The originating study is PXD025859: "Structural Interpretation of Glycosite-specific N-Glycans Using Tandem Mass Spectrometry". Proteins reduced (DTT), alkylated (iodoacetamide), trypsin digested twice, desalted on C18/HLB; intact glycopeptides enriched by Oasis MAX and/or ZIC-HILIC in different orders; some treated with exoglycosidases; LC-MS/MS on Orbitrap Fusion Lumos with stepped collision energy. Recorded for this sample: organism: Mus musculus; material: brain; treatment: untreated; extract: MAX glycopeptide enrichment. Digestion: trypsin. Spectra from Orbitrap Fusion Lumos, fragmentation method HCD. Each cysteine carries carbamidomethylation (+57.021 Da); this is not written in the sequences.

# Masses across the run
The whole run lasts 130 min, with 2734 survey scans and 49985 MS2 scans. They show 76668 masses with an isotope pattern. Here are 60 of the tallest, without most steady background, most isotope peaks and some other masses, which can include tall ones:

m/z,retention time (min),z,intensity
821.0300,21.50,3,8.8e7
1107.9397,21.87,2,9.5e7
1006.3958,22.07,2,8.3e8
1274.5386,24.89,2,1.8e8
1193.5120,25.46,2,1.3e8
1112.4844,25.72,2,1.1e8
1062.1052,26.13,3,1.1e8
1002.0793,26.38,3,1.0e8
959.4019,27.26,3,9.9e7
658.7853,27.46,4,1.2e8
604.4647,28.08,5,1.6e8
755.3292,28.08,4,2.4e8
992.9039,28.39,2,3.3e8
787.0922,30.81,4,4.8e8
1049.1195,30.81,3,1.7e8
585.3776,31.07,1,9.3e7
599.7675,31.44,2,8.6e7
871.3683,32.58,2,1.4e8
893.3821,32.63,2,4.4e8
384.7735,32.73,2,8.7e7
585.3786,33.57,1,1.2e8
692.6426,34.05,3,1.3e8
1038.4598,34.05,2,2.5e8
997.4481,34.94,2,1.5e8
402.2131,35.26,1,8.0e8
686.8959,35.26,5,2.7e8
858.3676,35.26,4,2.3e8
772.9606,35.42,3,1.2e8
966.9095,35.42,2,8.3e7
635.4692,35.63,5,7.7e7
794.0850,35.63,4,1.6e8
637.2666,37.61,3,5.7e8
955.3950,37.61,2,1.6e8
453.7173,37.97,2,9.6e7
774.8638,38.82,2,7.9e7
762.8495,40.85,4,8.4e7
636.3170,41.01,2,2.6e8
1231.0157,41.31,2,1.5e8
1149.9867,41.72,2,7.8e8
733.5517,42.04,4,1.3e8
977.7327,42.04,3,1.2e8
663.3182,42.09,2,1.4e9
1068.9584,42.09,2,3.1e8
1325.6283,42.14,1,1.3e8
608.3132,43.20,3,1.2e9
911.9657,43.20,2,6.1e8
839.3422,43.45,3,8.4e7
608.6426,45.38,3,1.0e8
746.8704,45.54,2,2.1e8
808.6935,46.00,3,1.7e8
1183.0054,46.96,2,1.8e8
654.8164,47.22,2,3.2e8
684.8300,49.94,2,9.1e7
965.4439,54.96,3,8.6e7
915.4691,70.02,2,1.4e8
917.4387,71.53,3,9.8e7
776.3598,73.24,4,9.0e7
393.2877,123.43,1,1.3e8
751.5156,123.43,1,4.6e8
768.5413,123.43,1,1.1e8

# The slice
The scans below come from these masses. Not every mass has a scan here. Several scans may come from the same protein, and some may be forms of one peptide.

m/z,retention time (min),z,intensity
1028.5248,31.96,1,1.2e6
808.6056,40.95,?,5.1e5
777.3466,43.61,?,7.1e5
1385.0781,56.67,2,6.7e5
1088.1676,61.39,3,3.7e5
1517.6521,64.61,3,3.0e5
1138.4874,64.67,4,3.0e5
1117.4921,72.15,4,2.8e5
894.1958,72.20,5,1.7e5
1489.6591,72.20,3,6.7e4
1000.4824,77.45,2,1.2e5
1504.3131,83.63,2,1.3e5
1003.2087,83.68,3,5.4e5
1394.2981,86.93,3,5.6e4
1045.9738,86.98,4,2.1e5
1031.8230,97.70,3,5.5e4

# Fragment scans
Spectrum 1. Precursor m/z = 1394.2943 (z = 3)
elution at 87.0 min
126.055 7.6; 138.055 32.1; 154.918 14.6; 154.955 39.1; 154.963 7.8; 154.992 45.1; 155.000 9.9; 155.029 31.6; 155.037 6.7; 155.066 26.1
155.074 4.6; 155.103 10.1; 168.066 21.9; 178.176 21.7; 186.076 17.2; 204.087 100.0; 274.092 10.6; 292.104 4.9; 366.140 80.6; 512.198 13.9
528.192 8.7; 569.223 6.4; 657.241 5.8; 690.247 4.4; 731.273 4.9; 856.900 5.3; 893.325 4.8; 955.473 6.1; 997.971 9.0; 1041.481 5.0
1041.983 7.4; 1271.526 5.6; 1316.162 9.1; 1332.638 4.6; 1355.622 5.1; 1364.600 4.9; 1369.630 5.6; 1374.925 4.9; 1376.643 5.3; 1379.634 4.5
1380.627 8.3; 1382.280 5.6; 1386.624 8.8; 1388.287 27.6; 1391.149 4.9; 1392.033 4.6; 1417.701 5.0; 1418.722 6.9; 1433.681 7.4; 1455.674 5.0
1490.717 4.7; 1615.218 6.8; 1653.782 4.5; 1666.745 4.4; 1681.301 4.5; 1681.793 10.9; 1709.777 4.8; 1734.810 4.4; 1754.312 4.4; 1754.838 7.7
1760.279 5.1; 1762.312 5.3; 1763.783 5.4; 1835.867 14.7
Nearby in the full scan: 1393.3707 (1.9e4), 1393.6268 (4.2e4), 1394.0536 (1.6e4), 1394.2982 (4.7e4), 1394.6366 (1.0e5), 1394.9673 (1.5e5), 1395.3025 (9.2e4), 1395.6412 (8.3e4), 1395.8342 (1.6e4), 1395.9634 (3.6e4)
Identified fragments:
955.473,y8
856.900,y15²⁺
997.971,y18²⁺ +PAN
1041.481,y19²⁺ +S
1455.674,y26²⁺
1615.218,y29²⁺ +GFD
1271.526,b12
1388.287,p-H2O³⁺
1041.983,y19²⁺+i
Assignment: EVSEAFTSTGFDCHTSPVFSPANPESSIEDCLAHLGER (prob. 0.60)
Protein: Bcl-2-like protein 13 (Bcl2l13, P59017), if the peptide is right

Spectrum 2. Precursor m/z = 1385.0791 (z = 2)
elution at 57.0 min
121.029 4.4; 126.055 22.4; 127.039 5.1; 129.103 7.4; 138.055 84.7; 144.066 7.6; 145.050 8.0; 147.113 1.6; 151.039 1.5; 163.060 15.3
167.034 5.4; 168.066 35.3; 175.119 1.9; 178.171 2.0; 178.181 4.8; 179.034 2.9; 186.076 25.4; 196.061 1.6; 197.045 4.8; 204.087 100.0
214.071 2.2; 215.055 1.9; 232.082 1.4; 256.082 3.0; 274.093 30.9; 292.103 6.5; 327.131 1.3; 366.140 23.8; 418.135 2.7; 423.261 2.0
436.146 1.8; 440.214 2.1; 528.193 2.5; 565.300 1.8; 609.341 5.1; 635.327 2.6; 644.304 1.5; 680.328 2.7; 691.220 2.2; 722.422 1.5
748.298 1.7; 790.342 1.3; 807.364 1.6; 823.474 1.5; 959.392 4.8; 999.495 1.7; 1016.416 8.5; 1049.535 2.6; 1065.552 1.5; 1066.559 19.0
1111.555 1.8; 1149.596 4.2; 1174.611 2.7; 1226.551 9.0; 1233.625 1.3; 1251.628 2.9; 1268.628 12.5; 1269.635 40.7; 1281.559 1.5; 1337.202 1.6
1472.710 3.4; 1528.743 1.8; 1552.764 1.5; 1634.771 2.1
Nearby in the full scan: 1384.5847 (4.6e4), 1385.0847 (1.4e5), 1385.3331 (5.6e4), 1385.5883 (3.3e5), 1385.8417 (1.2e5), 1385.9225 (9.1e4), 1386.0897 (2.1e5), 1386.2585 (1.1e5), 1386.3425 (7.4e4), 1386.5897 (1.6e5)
Identified fragments:
147.113,y1 +K
423.261,y3 +YL
609.341,y4 +W
722.422,y5 +I
823.474,y6 +T
644.304,b5
807.364,b6 +Y
129.103,y1-H2O
327.131,b3-H2O
440.214,b4-H2O
790.342,b6-NH3
138.055,ox HexNAc fragment
144.066,ox HexNAc fragment
168.066,ox HexNAc-2H2O
186.076,ox HexNAc-H2O
204.087,ox HexNAc
366.140,ox HexHexNAc
528.193,ox Hex2HexNAc
635.327,Y1²⁺
1066.559,Y0
1269.635,Y1
1472.710,Y2
1634.771,Y3
Assignment: NETIWYLK with an N-glycan of about 1703 Da, composition not settled (prob. 0.90)
Protein: V-type proton ATPase subunit e 1 (Atp6v0e1, Q9CQD8)

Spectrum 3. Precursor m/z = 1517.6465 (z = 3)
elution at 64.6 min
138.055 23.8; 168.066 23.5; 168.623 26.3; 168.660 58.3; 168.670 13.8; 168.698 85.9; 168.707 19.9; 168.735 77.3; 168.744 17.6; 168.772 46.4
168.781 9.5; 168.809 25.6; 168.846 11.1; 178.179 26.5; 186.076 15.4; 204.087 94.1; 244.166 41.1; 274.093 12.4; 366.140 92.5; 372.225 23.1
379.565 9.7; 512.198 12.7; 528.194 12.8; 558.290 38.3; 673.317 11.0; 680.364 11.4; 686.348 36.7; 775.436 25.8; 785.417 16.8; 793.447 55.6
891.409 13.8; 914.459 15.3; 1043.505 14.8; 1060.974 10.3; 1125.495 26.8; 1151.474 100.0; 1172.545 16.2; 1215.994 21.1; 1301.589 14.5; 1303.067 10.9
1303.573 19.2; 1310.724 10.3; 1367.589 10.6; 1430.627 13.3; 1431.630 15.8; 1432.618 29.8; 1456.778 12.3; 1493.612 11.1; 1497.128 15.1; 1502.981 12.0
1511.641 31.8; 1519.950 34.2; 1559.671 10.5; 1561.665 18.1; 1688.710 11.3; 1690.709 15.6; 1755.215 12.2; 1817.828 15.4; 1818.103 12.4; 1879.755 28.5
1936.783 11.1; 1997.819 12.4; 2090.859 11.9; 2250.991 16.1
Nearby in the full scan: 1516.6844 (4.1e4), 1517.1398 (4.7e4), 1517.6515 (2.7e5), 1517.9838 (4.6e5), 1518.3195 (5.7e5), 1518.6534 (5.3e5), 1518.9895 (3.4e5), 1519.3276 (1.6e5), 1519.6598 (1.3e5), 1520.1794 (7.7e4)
Identified fragments:
244.166,y2 +PK
372.225,y3 +Q
558.290,y5 +GE
686.348,y6 +Q
785.417,y7 +V
914.459,y8 +E
1043.505,y9 +E
1172.545,y10 +E
1301.589,y11 +E
1430.627,y12 +E
1559.671,y13 +E
1688.710,y14 +E
1151.474,y19²⁺
1215.994,y20²⁺ +E
1879.755,y31²⁺
680.364,b6
793.447,b7 +L
1060.974,b18²⁺
1125.495,b19²⁺ +E
1303.067,b22²⁺ +PEE
1367.589,b23²⁺ +E
775.436,b7-H2O
1511.641,p-H2O³⁺
1303.573,b22²⁺+i
1431.630,y12+i
Assignment: EEKPPVLPPTEEEEEEEEEPEEEEEEEEEEEVQGEQPK (prob. 0.90)
Protein: Isoform 2 of Glucosidase 2 subunit beta (Prkcsh, O08795-2) (or a close relative)

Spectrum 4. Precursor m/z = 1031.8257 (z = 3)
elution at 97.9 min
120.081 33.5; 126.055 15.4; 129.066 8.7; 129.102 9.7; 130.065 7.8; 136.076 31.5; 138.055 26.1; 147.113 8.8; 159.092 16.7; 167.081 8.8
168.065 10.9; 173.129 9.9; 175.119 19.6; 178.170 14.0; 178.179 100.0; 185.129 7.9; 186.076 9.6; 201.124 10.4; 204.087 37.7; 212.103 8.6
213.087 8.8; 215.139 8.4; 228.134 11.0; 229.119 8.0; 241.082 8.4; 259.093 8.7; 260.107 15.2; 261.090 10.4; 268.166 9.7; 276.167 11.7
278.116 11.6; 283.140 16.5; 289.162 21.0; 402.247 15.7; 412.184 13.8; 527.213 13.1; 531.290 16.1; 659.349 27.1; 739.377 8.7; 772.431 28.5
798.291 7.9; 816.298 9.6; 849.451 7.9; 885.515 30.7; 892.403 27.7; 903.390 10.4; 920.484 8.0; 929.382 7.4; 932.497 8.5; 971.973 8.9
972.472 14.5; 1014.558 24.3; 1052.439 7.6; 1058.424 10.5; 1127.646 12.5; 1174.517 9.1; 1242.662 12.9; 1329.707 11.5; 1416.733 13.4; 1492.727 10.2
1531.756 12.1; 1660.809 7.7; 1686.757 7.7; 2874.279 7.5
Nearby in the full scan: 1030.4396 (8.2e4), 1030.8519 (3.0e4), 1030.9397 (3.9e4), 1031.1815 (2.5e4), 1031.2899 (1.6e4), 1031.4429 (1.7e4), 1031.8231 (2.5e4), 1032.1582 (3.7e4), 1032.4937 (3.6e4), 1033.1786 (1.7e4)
Identified fragments:
175.119,y1 +R
289.162,y2 +N
402.247,y3 +L
531.290,y4 +E
659.349,y5 +Q
772.431,y6 +L
885.515,y7 +L
1014.558,y8 +E
1127.646,y9 +L
1242.662,y10 +D
1329.707,y11 +S
1416.733,y12 +S
1531.756,y13 +D
1660.809,y14 +E
971.973,y17²⁺ +PGQ
1052.439,b9
903.390,b8-H2O
283.140,int(PGQ)
412.184,int(PGQE)
527.213,int(PGQED)
972.472,y17²⁺+i
Assignment: VMSEMLTEMVPGQEDSSDLELLQELNR (prob. 0.99)
Protein: TOM1-like protein 2 (Tom1l2, Q5SRX1)

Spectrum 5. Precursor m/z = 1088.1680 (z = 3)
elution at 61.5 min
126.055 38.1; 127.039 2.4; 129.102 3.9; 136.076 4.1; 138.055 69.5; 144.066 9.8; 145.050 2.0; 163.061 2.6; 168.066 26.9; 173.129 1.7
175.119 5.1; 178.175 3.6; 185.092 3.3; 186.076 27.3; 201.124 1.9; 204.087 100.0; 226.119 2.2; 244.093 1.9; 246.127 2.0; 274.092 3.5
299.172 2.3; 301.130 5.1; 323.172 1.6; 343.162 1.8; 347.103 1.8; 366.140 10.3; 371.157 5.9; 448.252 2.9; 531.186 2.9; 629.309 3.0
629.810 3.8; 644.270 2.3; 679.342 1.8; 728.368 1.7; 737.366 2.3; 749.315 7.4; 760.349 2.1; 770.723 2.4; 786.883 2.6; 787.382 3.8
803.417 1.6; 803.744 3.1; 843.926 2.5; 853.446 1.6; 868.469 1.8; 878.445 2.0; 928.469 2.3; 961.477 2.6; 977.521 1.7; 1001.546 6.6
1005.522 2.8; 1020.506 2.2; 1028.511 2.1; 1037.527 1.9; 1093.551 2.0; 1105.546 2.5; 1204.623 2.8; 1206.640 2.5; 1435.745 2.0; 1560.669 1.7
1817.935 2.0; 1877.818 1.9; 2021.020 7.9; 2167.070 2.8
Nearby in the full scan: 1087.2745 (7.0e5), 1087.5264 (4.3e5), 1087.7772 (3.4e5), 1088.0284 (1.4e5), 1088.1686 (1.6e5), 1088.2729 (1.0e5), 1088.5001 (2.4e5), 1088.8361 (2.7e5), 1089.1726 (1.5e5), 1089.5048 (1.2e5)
Identified fragments:
175.119,y1 +R
448.252,y4 +SSV
201.124,b2 +SL
928.469,b9
173.129,a2
138.055,ox HexNAc fragment
144.066,ox HexNAc fragment
168.066,ox HexNAc-2H2O
186.076,ox HexNAc-H2O
204.087,ox HexNAc
366.140,ox HexHexNAc
1817.935,Y0
2021.020,Y1
2167.070,Y1+Fuc
244.093,int(QD)
Assignment: SLQDAATQLNTN(+1444.53)LSSVR (prob. 0.90)
Protein: Prominin-1 (Prom1, O54990)

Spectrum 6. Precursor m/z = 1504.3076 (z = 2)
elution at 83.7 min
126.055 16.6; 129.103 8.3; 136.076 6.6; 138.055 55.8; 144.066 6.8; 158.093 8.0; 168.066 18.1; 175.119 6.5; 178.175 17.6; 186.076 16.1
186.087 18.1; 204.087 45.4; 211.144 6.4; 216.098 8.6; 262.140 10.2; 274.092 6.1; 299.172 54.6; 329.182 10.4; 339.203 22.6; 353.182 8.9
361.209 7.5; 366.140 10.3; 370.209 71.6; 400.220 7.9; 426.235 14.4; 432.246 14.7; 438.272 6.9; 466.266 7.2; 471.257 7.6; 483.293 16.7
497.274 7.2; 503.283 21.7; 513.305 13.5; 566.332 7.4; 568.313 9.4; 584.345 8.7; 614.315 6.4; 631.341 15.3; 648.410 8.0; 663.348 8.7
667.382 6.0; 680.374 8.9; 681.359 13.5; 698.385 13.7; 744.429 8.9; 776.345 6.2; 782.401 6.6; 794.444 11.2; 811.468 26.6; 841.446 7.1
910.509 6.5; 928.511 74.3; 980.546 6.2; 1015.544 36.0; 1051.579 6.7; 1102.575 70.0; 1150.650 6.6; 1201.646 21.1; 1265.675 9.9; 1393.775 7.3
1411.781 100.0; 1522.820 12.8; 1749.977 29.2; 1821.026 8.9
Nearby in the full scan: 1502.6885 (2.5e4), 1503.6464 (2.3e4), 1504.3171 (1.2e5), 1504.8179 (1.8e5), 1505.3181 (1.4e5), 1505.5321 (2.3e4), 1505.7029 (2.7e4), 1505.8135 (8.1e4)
Identified fragments:
262.140,y2 +DK
361.209,y3 +V
432.246,y4 +A
503.283,y5 +A
631.341,y6 +Q
744.429,y7 +L
928.511,y9 +PS
1015.544,y10 +S
1102.575,y11 +S
1201.646,y12 +V
1411.781,y14 +PL
1749.977,y17 +PLQ
1821.026,y18 +A
186.087,b2 +NA
299.172,b3 +I
370.209,b4 +A
483.293,b5 +I
584.345,b6 +T
698.385,b7 +N
811.468,b8 +I
129.103,y1-H2O
614.315,y6-NH3
910.509,y9-H2O
1393.775,y14-H2O
1522.820,y15-NH3
353.182,b4-NH3
466.266,b5-NH3
566.332,b6-H2O
680.374,b7-H2O
681.359,b7-NH3
794.444,b8-NH3
158.093,a2
211.144,int(PL)
216.098,int(TN)
329.182,int(ITN)
339.203,int(PLQ)
400.220,int(AITN)
426.235,int(PSLQ)
438.272,int(QPLV)
497.274,int(PSLQA)
568.313,int(PSLQAA)
648.410,int(PLQPLV)
Assignment: NAIAITNISSSDAPLQPLVSSPSLQAAVDK (prob. 0.99)
Protein: Stromal membrane-associated protein 1 (SMAP1, Q8IYB5, Homo sapiens)

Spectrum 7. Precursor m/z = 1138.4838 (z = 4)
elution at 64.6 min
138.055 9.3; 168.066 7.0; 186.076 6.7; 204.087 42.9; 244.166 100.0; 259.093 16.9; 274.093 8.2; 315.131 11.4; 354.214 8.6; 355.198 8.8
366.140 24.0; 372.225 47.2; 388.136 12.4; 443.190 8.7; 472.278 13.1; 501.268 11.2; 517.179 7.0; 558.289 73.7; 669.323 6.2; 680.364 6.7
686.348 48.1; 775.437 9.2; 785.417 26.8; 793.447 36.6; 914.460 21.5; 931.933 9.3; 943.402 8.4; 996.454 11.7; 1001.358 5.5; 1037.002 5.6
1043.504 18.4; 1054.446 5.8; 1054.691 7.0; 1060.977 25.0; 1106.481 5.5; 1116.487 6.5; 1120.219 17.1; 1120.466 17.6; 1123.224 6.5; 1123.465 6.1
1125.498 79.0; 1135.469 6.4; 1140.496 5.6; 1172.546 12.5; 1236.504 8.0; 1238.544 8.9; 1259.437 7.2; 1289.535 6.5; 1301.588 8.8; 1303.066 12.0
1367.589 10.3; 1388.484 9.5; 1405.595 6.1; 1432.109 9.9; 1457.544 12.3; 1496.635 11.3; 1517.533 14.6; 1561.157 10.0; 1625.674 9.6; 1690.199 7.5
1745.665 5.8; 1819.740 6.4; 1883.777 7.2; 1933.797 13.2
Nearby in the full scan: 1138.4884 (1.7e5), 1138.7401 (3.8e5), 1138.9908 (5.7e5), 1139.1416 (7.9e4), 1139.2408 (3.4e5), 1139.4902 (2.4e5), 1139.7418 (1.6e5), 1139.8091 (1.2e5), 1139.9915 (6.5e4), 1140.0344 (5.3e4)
Same neutral mass as scan 3, in a different charge state and at about the same time. Shared peaks include that scan's y3, y5, y6, y7, y8, y9, y10 and y11.
Identified fragments:
244.166,y2 +PK
372.225,y3 +Q
501.268,y4 +E
558.289,y5 +G
686.348,y6 +Q
785.417,y7 +V
914.460,y8 +E
1043.504,y9 +E
1172.546,y10 +E
1301.588,y11 +E
259.093,b2 +EE
680.364,b6
793.447,b7 +L
931.933,b16²⁺
996.454,b17²⁺ +E
1060.977,b18²⁺ +E
1125.498,b19²⁺ +E
1238.544,b21²⁺ +PE
1303.066,b22²⁺ +E
1367.589,b23²⁺ +E
1432.109,b24²⁺ +E
1496.635,b25²⁺ +E
1561.157,b26²⁺ +E
1625.674,b27²⁺ +E
1690.199,b28²⁺ +E
354.214,y3-H2O
355.198,y3-NH3
669.323,y6-NH3
775.437,b7-H2O
1116.487,b19-H2O²⁺
315.131,int(QGE)
388.136,int(EEE)
443.190,int(QGEQ)
517.179,int(EEEE)
Assignment: EEKPPVLPPTEEEEEEEEEPEEEEEEEEEEEVQGEQPK (prob. 0.99)
Protein: Isoform 2 of Glucosidase 2 subunit beta (Prkcsh, O08795-2) (or a close relative)

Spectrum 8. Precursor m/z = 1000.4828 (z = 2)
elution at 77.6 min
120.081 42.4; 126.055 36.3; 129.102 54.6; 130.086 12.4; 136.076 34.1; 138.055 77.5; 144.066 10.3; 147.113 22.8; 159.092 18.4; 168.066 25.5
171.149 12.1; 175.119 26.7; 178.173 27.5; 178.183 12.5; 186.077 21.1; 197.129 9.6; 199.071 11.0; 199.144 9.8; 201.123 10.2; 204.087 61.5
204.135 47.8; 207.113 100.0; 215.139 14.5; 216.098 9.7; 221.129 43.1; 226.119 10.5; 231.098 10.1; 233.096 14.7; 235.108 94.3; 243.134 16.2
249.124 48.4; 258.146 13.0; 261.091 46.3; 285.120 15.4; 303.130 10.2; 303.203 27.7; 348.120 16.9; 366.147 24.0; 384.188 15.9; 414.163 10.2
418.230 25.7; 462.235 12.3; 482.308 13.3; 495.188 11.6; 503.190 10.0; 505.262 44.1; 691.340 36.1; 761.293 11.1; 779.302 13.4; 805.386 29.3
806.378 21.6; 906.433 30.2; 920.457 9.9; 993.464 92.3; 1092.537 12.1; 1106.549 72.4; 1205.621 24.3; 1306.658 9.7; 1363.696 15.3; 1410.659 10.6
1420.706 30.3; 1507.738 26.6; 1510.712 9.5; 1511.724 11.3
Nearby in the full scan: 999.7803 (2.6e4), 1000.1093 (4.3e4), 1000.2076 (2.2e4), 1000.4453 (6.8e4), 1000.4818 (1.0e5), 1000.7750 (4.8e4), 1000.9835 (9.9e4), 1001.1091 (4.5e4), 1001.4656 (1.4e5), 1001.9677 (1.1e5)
Identified fragments:
147.113,y1 +K
462.235,y3 +WE
806.378,y6 +TNE
249.124,b2 +TF
129.102,y1-H2O
130.086,y1-NH3
258.146,y2-H2O
221.129,a2
120.081,immonium F
159.092,immonium W
Assignment: TFLETSTETALTNEWEK (prob. 0.60)
Protein: Band 4.1-like protein 3 (Epb41l3, Q9WV92), if the peptide is right

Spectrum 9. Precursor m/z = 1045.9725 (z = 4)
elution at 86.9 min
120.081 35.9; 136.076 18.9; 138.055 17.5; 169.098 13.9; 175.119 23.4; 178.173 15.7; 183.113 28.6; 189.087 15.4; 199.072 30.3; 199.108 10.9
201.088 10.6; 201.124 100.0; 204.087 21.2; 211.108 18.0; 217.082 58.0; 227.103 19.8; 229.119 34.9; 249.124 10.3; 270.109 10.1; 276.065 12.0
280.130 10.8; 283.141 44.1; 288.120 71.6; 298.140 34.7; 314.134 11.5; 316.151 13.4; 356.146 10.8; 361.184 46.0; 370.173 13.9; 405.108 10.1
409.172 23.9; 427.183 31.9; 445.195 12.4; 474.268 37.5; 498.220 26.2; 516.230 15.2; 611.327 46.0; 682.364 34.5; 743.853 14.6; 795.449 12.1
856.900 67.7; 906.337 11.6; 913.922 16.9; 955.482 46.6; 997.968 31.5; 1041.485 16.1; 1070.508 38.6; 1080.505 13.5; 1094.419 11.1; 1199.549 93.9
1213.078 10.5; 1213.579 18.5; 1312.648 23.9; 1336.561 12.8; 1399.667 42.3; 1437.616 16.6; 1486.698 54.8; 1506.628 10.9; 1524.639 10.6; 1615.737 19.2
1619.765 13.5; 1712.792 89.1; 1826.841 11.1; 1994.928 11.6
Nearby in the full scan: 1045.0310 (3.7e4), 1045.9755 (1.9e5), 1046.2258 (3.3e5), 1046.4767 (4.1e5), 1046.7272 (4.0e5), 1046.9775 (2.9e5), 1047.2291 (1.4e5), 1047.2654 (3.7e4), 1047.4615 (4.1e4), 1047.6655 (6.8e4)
Identified fragments:
175.119,y1 +R
361.184,y3 +GE
474.268,y4 +L
611.327,y5 +H
682.364,y6 +A
795.449,y7 +L
955.482,y8 +C
1070.508,y9 +D
1199.549,y10 +E
1399.667,y12 +SI
1486.698,y13 +S
743.853,y13²⁺
1615.737,y14 +E
1712.792,y15 +P
856.900,y15²⁺
1826.841,y16 +N
913.922,y16²⁺
1994.928,y18 +PA
997.968,y18²⁺
1041.485,y19²⁺ +S
1213.078,y22²⁺ +PVF
229.119,b2 +EV
316.151,b3 +S
445.195,b4 +E
516.230,b5 +A
211.108,b2-H2O
298.140,b3-H2O
427.183,b4-H2O
498.220,b5-H2O
201.124,a2
169.098,int(PA)
189.087,int(TS)
199.072,int(SE-H2O)
199.108,int(PE-CO)
201.088,int(EA)
217.082,int(SE)
227.103,int(PE)
249.124,int(FT)
270.109,int(SEA-H2O)
276.065,int(DC)
283.141,int(PAN)
288.120,int(SEA)
314.134,int(PES)
370.173,int(SPAN)
405.108,int(EDC)
120.081,immonium F
1213.579,y22²⁺+i
Assignment: EVSEAFTSTGFDCHTSPVFSPANPESSIEDCLAHLGER (prob. 0.99)
Protein: Bcl-2-like protein 13 (Bcl2l13, P59017)

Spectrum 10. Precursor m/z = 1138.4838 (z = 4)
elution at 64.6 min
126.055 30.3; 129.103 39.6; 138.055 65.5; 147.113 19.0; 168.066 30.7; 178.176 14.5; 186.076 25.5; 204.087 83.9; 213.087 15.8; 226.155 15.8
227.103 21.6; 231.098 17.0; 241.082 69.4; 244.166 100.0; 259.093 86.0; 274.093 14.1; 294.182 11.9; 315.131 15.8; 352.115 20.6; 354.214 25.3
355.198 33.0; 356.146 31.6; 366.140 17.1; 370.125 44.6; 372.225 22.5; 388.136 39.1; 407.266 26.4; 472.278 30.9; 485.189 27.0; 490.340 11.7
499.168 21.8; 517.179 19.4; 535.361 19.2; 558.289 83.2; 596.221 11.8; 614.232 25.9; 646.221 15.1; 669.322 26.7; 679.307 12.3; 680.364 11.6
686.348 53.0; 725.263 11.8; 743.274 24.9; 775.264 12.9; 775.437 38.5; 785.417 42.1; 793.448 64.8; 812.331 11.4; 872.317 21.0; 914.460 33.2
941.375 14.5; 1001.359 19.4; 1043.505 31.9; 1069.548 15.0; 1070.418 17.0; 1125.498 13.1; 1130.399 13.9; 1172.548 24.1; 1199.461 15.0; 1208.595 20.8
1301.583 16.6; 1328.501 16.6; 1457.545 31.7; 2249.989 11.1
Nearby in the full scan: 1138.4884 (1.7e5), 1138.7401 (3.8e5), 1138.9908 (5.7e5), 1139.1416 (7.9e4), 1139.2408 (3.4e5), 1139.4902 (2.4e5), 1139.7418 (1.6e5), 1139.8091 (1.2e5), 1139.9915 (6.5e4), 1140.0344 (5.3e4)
The same precursor as scan 7 and at about the same time. The peaks in common include scan 7's y3, y5, y6, y7, y8, y9, y10 and y11.
Identified fragments:
147.113,y1 +K
244.166,y2 +P
372.225,y3 +Q
558.289,y5 +GE
686.348,y6 +Q
785.417,y7 +V
914.460,y8 +E
1043.505,y9 +E
1172.548,y10 +E
1301.583,y11 +E
259.093,b2 +EE
680.364,b6
793.448,b7 +L
2249.989,b19
1125.498,b19²⁺
129.103,y1-H2O
226.155,y2-H2O
354.214,y3-H2O
355.198,y3-NH3
669.322,y6-NH3
241.082,b2-H2O
775.437,b7-H2O
231.098,a2
227.103,int(EP)
294.182,int(PPV)
315.131,int(QGE)
356.146,int(EEP)
370.125,int(EEE-H2O)
388.136,int(EEE)
407.266,int(PPVL)
485.189,int(EEEP)
517.179,int(EEEE)
614.232,int(PEEEE)
743.274,int(PEEEEE)
Assignment: EEKPPVLPPTEEEEEEEEEPEEEEEEEEEEEVQGEQPK (prob. 0.90)
Protein: Isoform 2 of Glucosidase 2 subunit beta (Prkcsh, O08795-2) (or a close relative)

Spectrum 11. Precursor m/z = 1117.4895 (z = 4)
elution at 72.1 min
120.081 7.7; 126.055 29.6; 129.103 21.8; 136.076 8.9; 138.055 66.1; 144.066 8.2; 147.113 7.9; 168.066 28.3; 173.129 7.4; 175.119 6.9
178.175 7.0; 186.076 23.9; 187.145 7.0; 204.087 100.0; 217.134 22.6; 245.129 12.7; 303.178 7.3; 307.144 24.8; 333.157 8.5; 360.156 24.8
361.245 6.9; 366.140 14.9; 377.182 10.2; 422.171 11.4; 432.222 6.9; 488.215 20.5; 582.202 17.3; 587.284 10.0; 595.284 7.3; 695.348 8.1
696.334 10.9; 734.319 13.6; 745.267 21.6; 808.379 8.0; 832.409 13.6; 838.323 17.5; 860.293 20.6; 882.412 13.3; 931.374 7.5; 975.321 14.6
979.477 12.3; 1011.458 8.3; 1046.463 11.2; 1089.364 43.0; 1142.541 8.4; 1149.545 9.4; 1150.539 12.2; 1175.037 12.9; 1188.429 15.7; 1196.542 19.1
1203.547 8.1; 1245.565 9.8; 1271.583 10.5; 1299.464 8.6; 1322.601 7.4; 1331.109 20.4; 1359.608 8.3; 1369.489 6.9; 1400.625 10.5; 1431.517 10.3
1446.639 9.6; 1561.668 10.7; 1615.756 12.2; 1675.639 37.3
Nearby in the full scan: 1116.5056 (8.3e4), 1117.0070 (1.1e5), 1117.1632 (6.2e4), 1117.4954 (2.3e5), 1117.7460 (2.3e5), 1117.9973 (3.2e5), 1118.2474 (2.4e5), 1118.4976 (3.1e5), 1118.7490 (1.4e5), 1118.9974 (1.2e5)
Identified fragments:
147.113,y1 +K
307.144,y2 +C
422.171,y3 +D
582.202,y4 +C
745.267,y5 +Y
860.293,y6 +D
975.321,y7 +D
1089.364,y8 +N
1188.429,y9 +V
1431.517,y11 +DQ
1675.639,y13 +PF
838.323,y13²⁺
695.348,b7
832.409,b8 +H
979.477,b9 +F
1142.541,b10 +Y
1271.583,b11 +E
1400.625,b12 +E
1615.756,b14 +SK
808.379,b14²⁺
1175.037,b20²⁺
1203.547,b21²⁺ +G
1299.464,y10-NH3
1245.565,b22-NH3²⁺
1331.109,b24-H2O²⁺
129.103,a2
217.134,int(PF-CO)
245.129,int(PF)
360.156,int(PFD)
488.215,int(PFDQ)
587.284,int(PFDQV)
734.319,int(PFTCLD)
120.081,immonium F
136.076,immonium Y
Assignment: GVSLSNHHFYEESKPFTCLDGTATIPFDQVNDDYCDCK (prob. 0.99)
Protein: Isoform 2 of Glucosidase 2 subunit beta (Prkcsh, O08795-2) (or a close relative)

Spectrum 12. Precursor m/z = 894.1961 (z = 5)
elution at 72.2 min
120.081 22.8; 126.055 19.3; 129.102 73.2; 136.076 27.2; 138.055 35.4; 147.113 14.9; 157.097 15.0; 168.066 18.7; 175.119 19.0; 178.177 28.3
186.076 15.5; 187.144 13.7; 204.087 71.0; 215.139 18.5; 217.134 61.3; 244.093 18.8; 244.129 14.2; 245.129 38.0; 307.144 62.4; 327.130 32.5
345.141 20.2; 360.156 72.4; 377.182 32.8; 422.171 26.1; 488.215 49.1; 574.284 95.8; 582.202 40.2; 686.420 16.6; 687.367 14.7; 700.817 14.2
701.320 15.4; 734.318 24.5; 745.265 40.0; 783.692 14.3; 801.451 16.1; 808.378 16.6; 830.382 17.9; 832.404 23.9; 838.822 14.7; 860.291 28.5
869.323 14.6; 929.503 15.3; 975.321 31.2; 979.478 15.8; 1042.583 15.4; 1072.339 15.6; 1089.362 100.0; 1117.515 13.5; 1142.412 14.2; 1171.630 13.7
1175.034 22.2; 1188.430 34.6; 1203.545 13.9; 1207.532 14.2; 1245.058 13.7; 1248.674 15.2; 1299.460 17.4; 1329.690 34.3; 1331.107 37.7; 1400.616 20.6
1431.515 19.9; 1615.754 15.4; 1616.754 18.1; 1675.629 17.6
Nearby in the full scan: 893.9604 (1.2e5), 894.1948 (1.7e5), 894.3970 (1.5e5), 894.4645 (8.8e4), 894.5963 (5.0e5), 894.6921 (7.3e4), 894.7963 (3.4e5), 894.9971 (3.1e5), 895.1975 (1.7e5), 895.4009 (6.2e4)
The same neutral mass as scan 11, at another charge and at about the same time. Shared peaks include that scan's y4, y5, y6, y7, y8, y9, y11 and y13.
Identified fragments:
147.113,y1 +K
307.144,y2 +C
422.171,y3 +D
582.202,y4 +C
745.265,y5 +Y
860.291,y6 +D
975.321,y7 +D
1089.362,y8 +N
1188.430,y9 +V
1431.515,y11 +DQ
1675.629,y13 +PF
157.097,b2 +GV
244.129,b3 +S
832.404,b8
979.478,b9 +F
1400.616,b12 +YEE
700.817,b12²⁺
1615.754,b14 +SK
808.378,b14²⁺
1117.515,b19²⁺
1175.034,b20²⁺ +D
783.692,b20³⁺
1203.545,b21²⁺ +G
1072.339,y8-NH3
1299.460,y10-NH3
1245.058,b22-H2O²⁺
1331.107,b24-H2O²⁺
129.102,a2
187.144,int(TI-CO)
215.139,int(TI)
217.134,int(PF-CO)
244.093,int(DQ)
245.129,int(PF)
345.141,int(DGTA)
360.156,int(PFD)
488.215,int(PFDQ)
734.318,int(PFTCLD)
120.081,immonium F
136.076,immonium Y
701.320,b12²⁺+i
1616.754,b14+i
Assignment: GVSLSNHHFYEESKPFTCLDGTATIPFDQVNDDYCDCK (prob. 0.99)
Protein: Isoform 2 of Glucosidase 2 subunit beta (Prkcsh, O08795-2) (or a close relative)

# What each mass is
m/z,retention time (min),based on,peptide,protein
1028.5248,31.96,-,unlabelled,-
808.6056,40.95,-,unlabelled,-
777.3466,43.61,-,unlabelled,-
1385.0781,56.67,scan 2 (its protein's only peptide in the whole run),"NETIWYLK with an N-glycan of about 1703 Da, composition not settled",Atp6v0e1 (rests on one peptide)
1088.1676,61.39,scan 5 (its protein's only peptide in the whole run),SLQDAATQLNTN(+1444.53)LSSVR,Prom1 (rests on one peptide)
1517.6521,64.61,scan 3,EEKPPVLPPTEEEEEEEEEPEEEEEEEEEEEVQGEQPK,Prkcsh (or a close relative)
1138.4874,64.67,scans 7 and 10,EEKPPVLPPTEEEEEEEEEPEEEEEEEEEEEVQGEQPK,Prkcsh (or a close relative)
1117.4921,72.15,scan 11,GVSLSNHHFYEESKPFTCLDGTATIPFDQVNDDYCDCK,Prkcsh (or a close relative)
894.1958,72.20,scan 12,GVSLSNHHFYEESKPFTCLDGTATIPFDQVNDDYCDCK,Prkcsh (or a close relative)
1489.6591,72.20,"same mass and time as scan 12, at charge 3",GVSLSNHHFYEESKPFTCLDGTATIPFDQVNDDYCDCK,Prkcsh (or a close relative)
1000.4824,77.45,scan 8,TFLETSTETALTNEWEK (uncertain),"Epb41l3, if the peptide is right"
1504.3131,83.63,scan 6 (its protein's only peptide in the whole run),NAIAITNISSSDAPLQPLVSSPSLQAAVDK,SMAP1 (rests on one peptide)
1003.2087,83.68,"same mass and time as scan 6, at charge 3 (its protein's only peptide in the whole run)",NAIAITNISSSDAPLQPLVSSPSLQAAVDK,SMAP1 (rests on one peptide)
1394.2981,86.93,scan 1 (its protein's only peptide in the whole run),EVSEAFTSTGFDCHTSPVFSPANPESSIEDCLAHLGER (uncertain),"Bcl2l13, if the peptide is right (rests on one peptide)"
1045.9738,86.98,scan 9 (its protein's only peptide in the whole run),EVSEAFTSTGFDCHTSPVFSPANPESSIEDCLAHLGER,Bcl2l13 (rests on one peptide)
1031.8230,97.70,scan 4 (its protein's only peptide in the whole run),VMSEMLTEMVPGQEDSSDLELLQELNR,Tom1l2 (rests on one peptide)

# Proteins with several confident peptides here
- Scans 3, 7, 10, 11 and 12: 2 peptides of Isoform 2 of Glucosidase 2 subunit beta (Prkcsh, O08795-2). These scans cover residues 22-59 and 299-336 of its 528 residues. Each could also come from a close relative.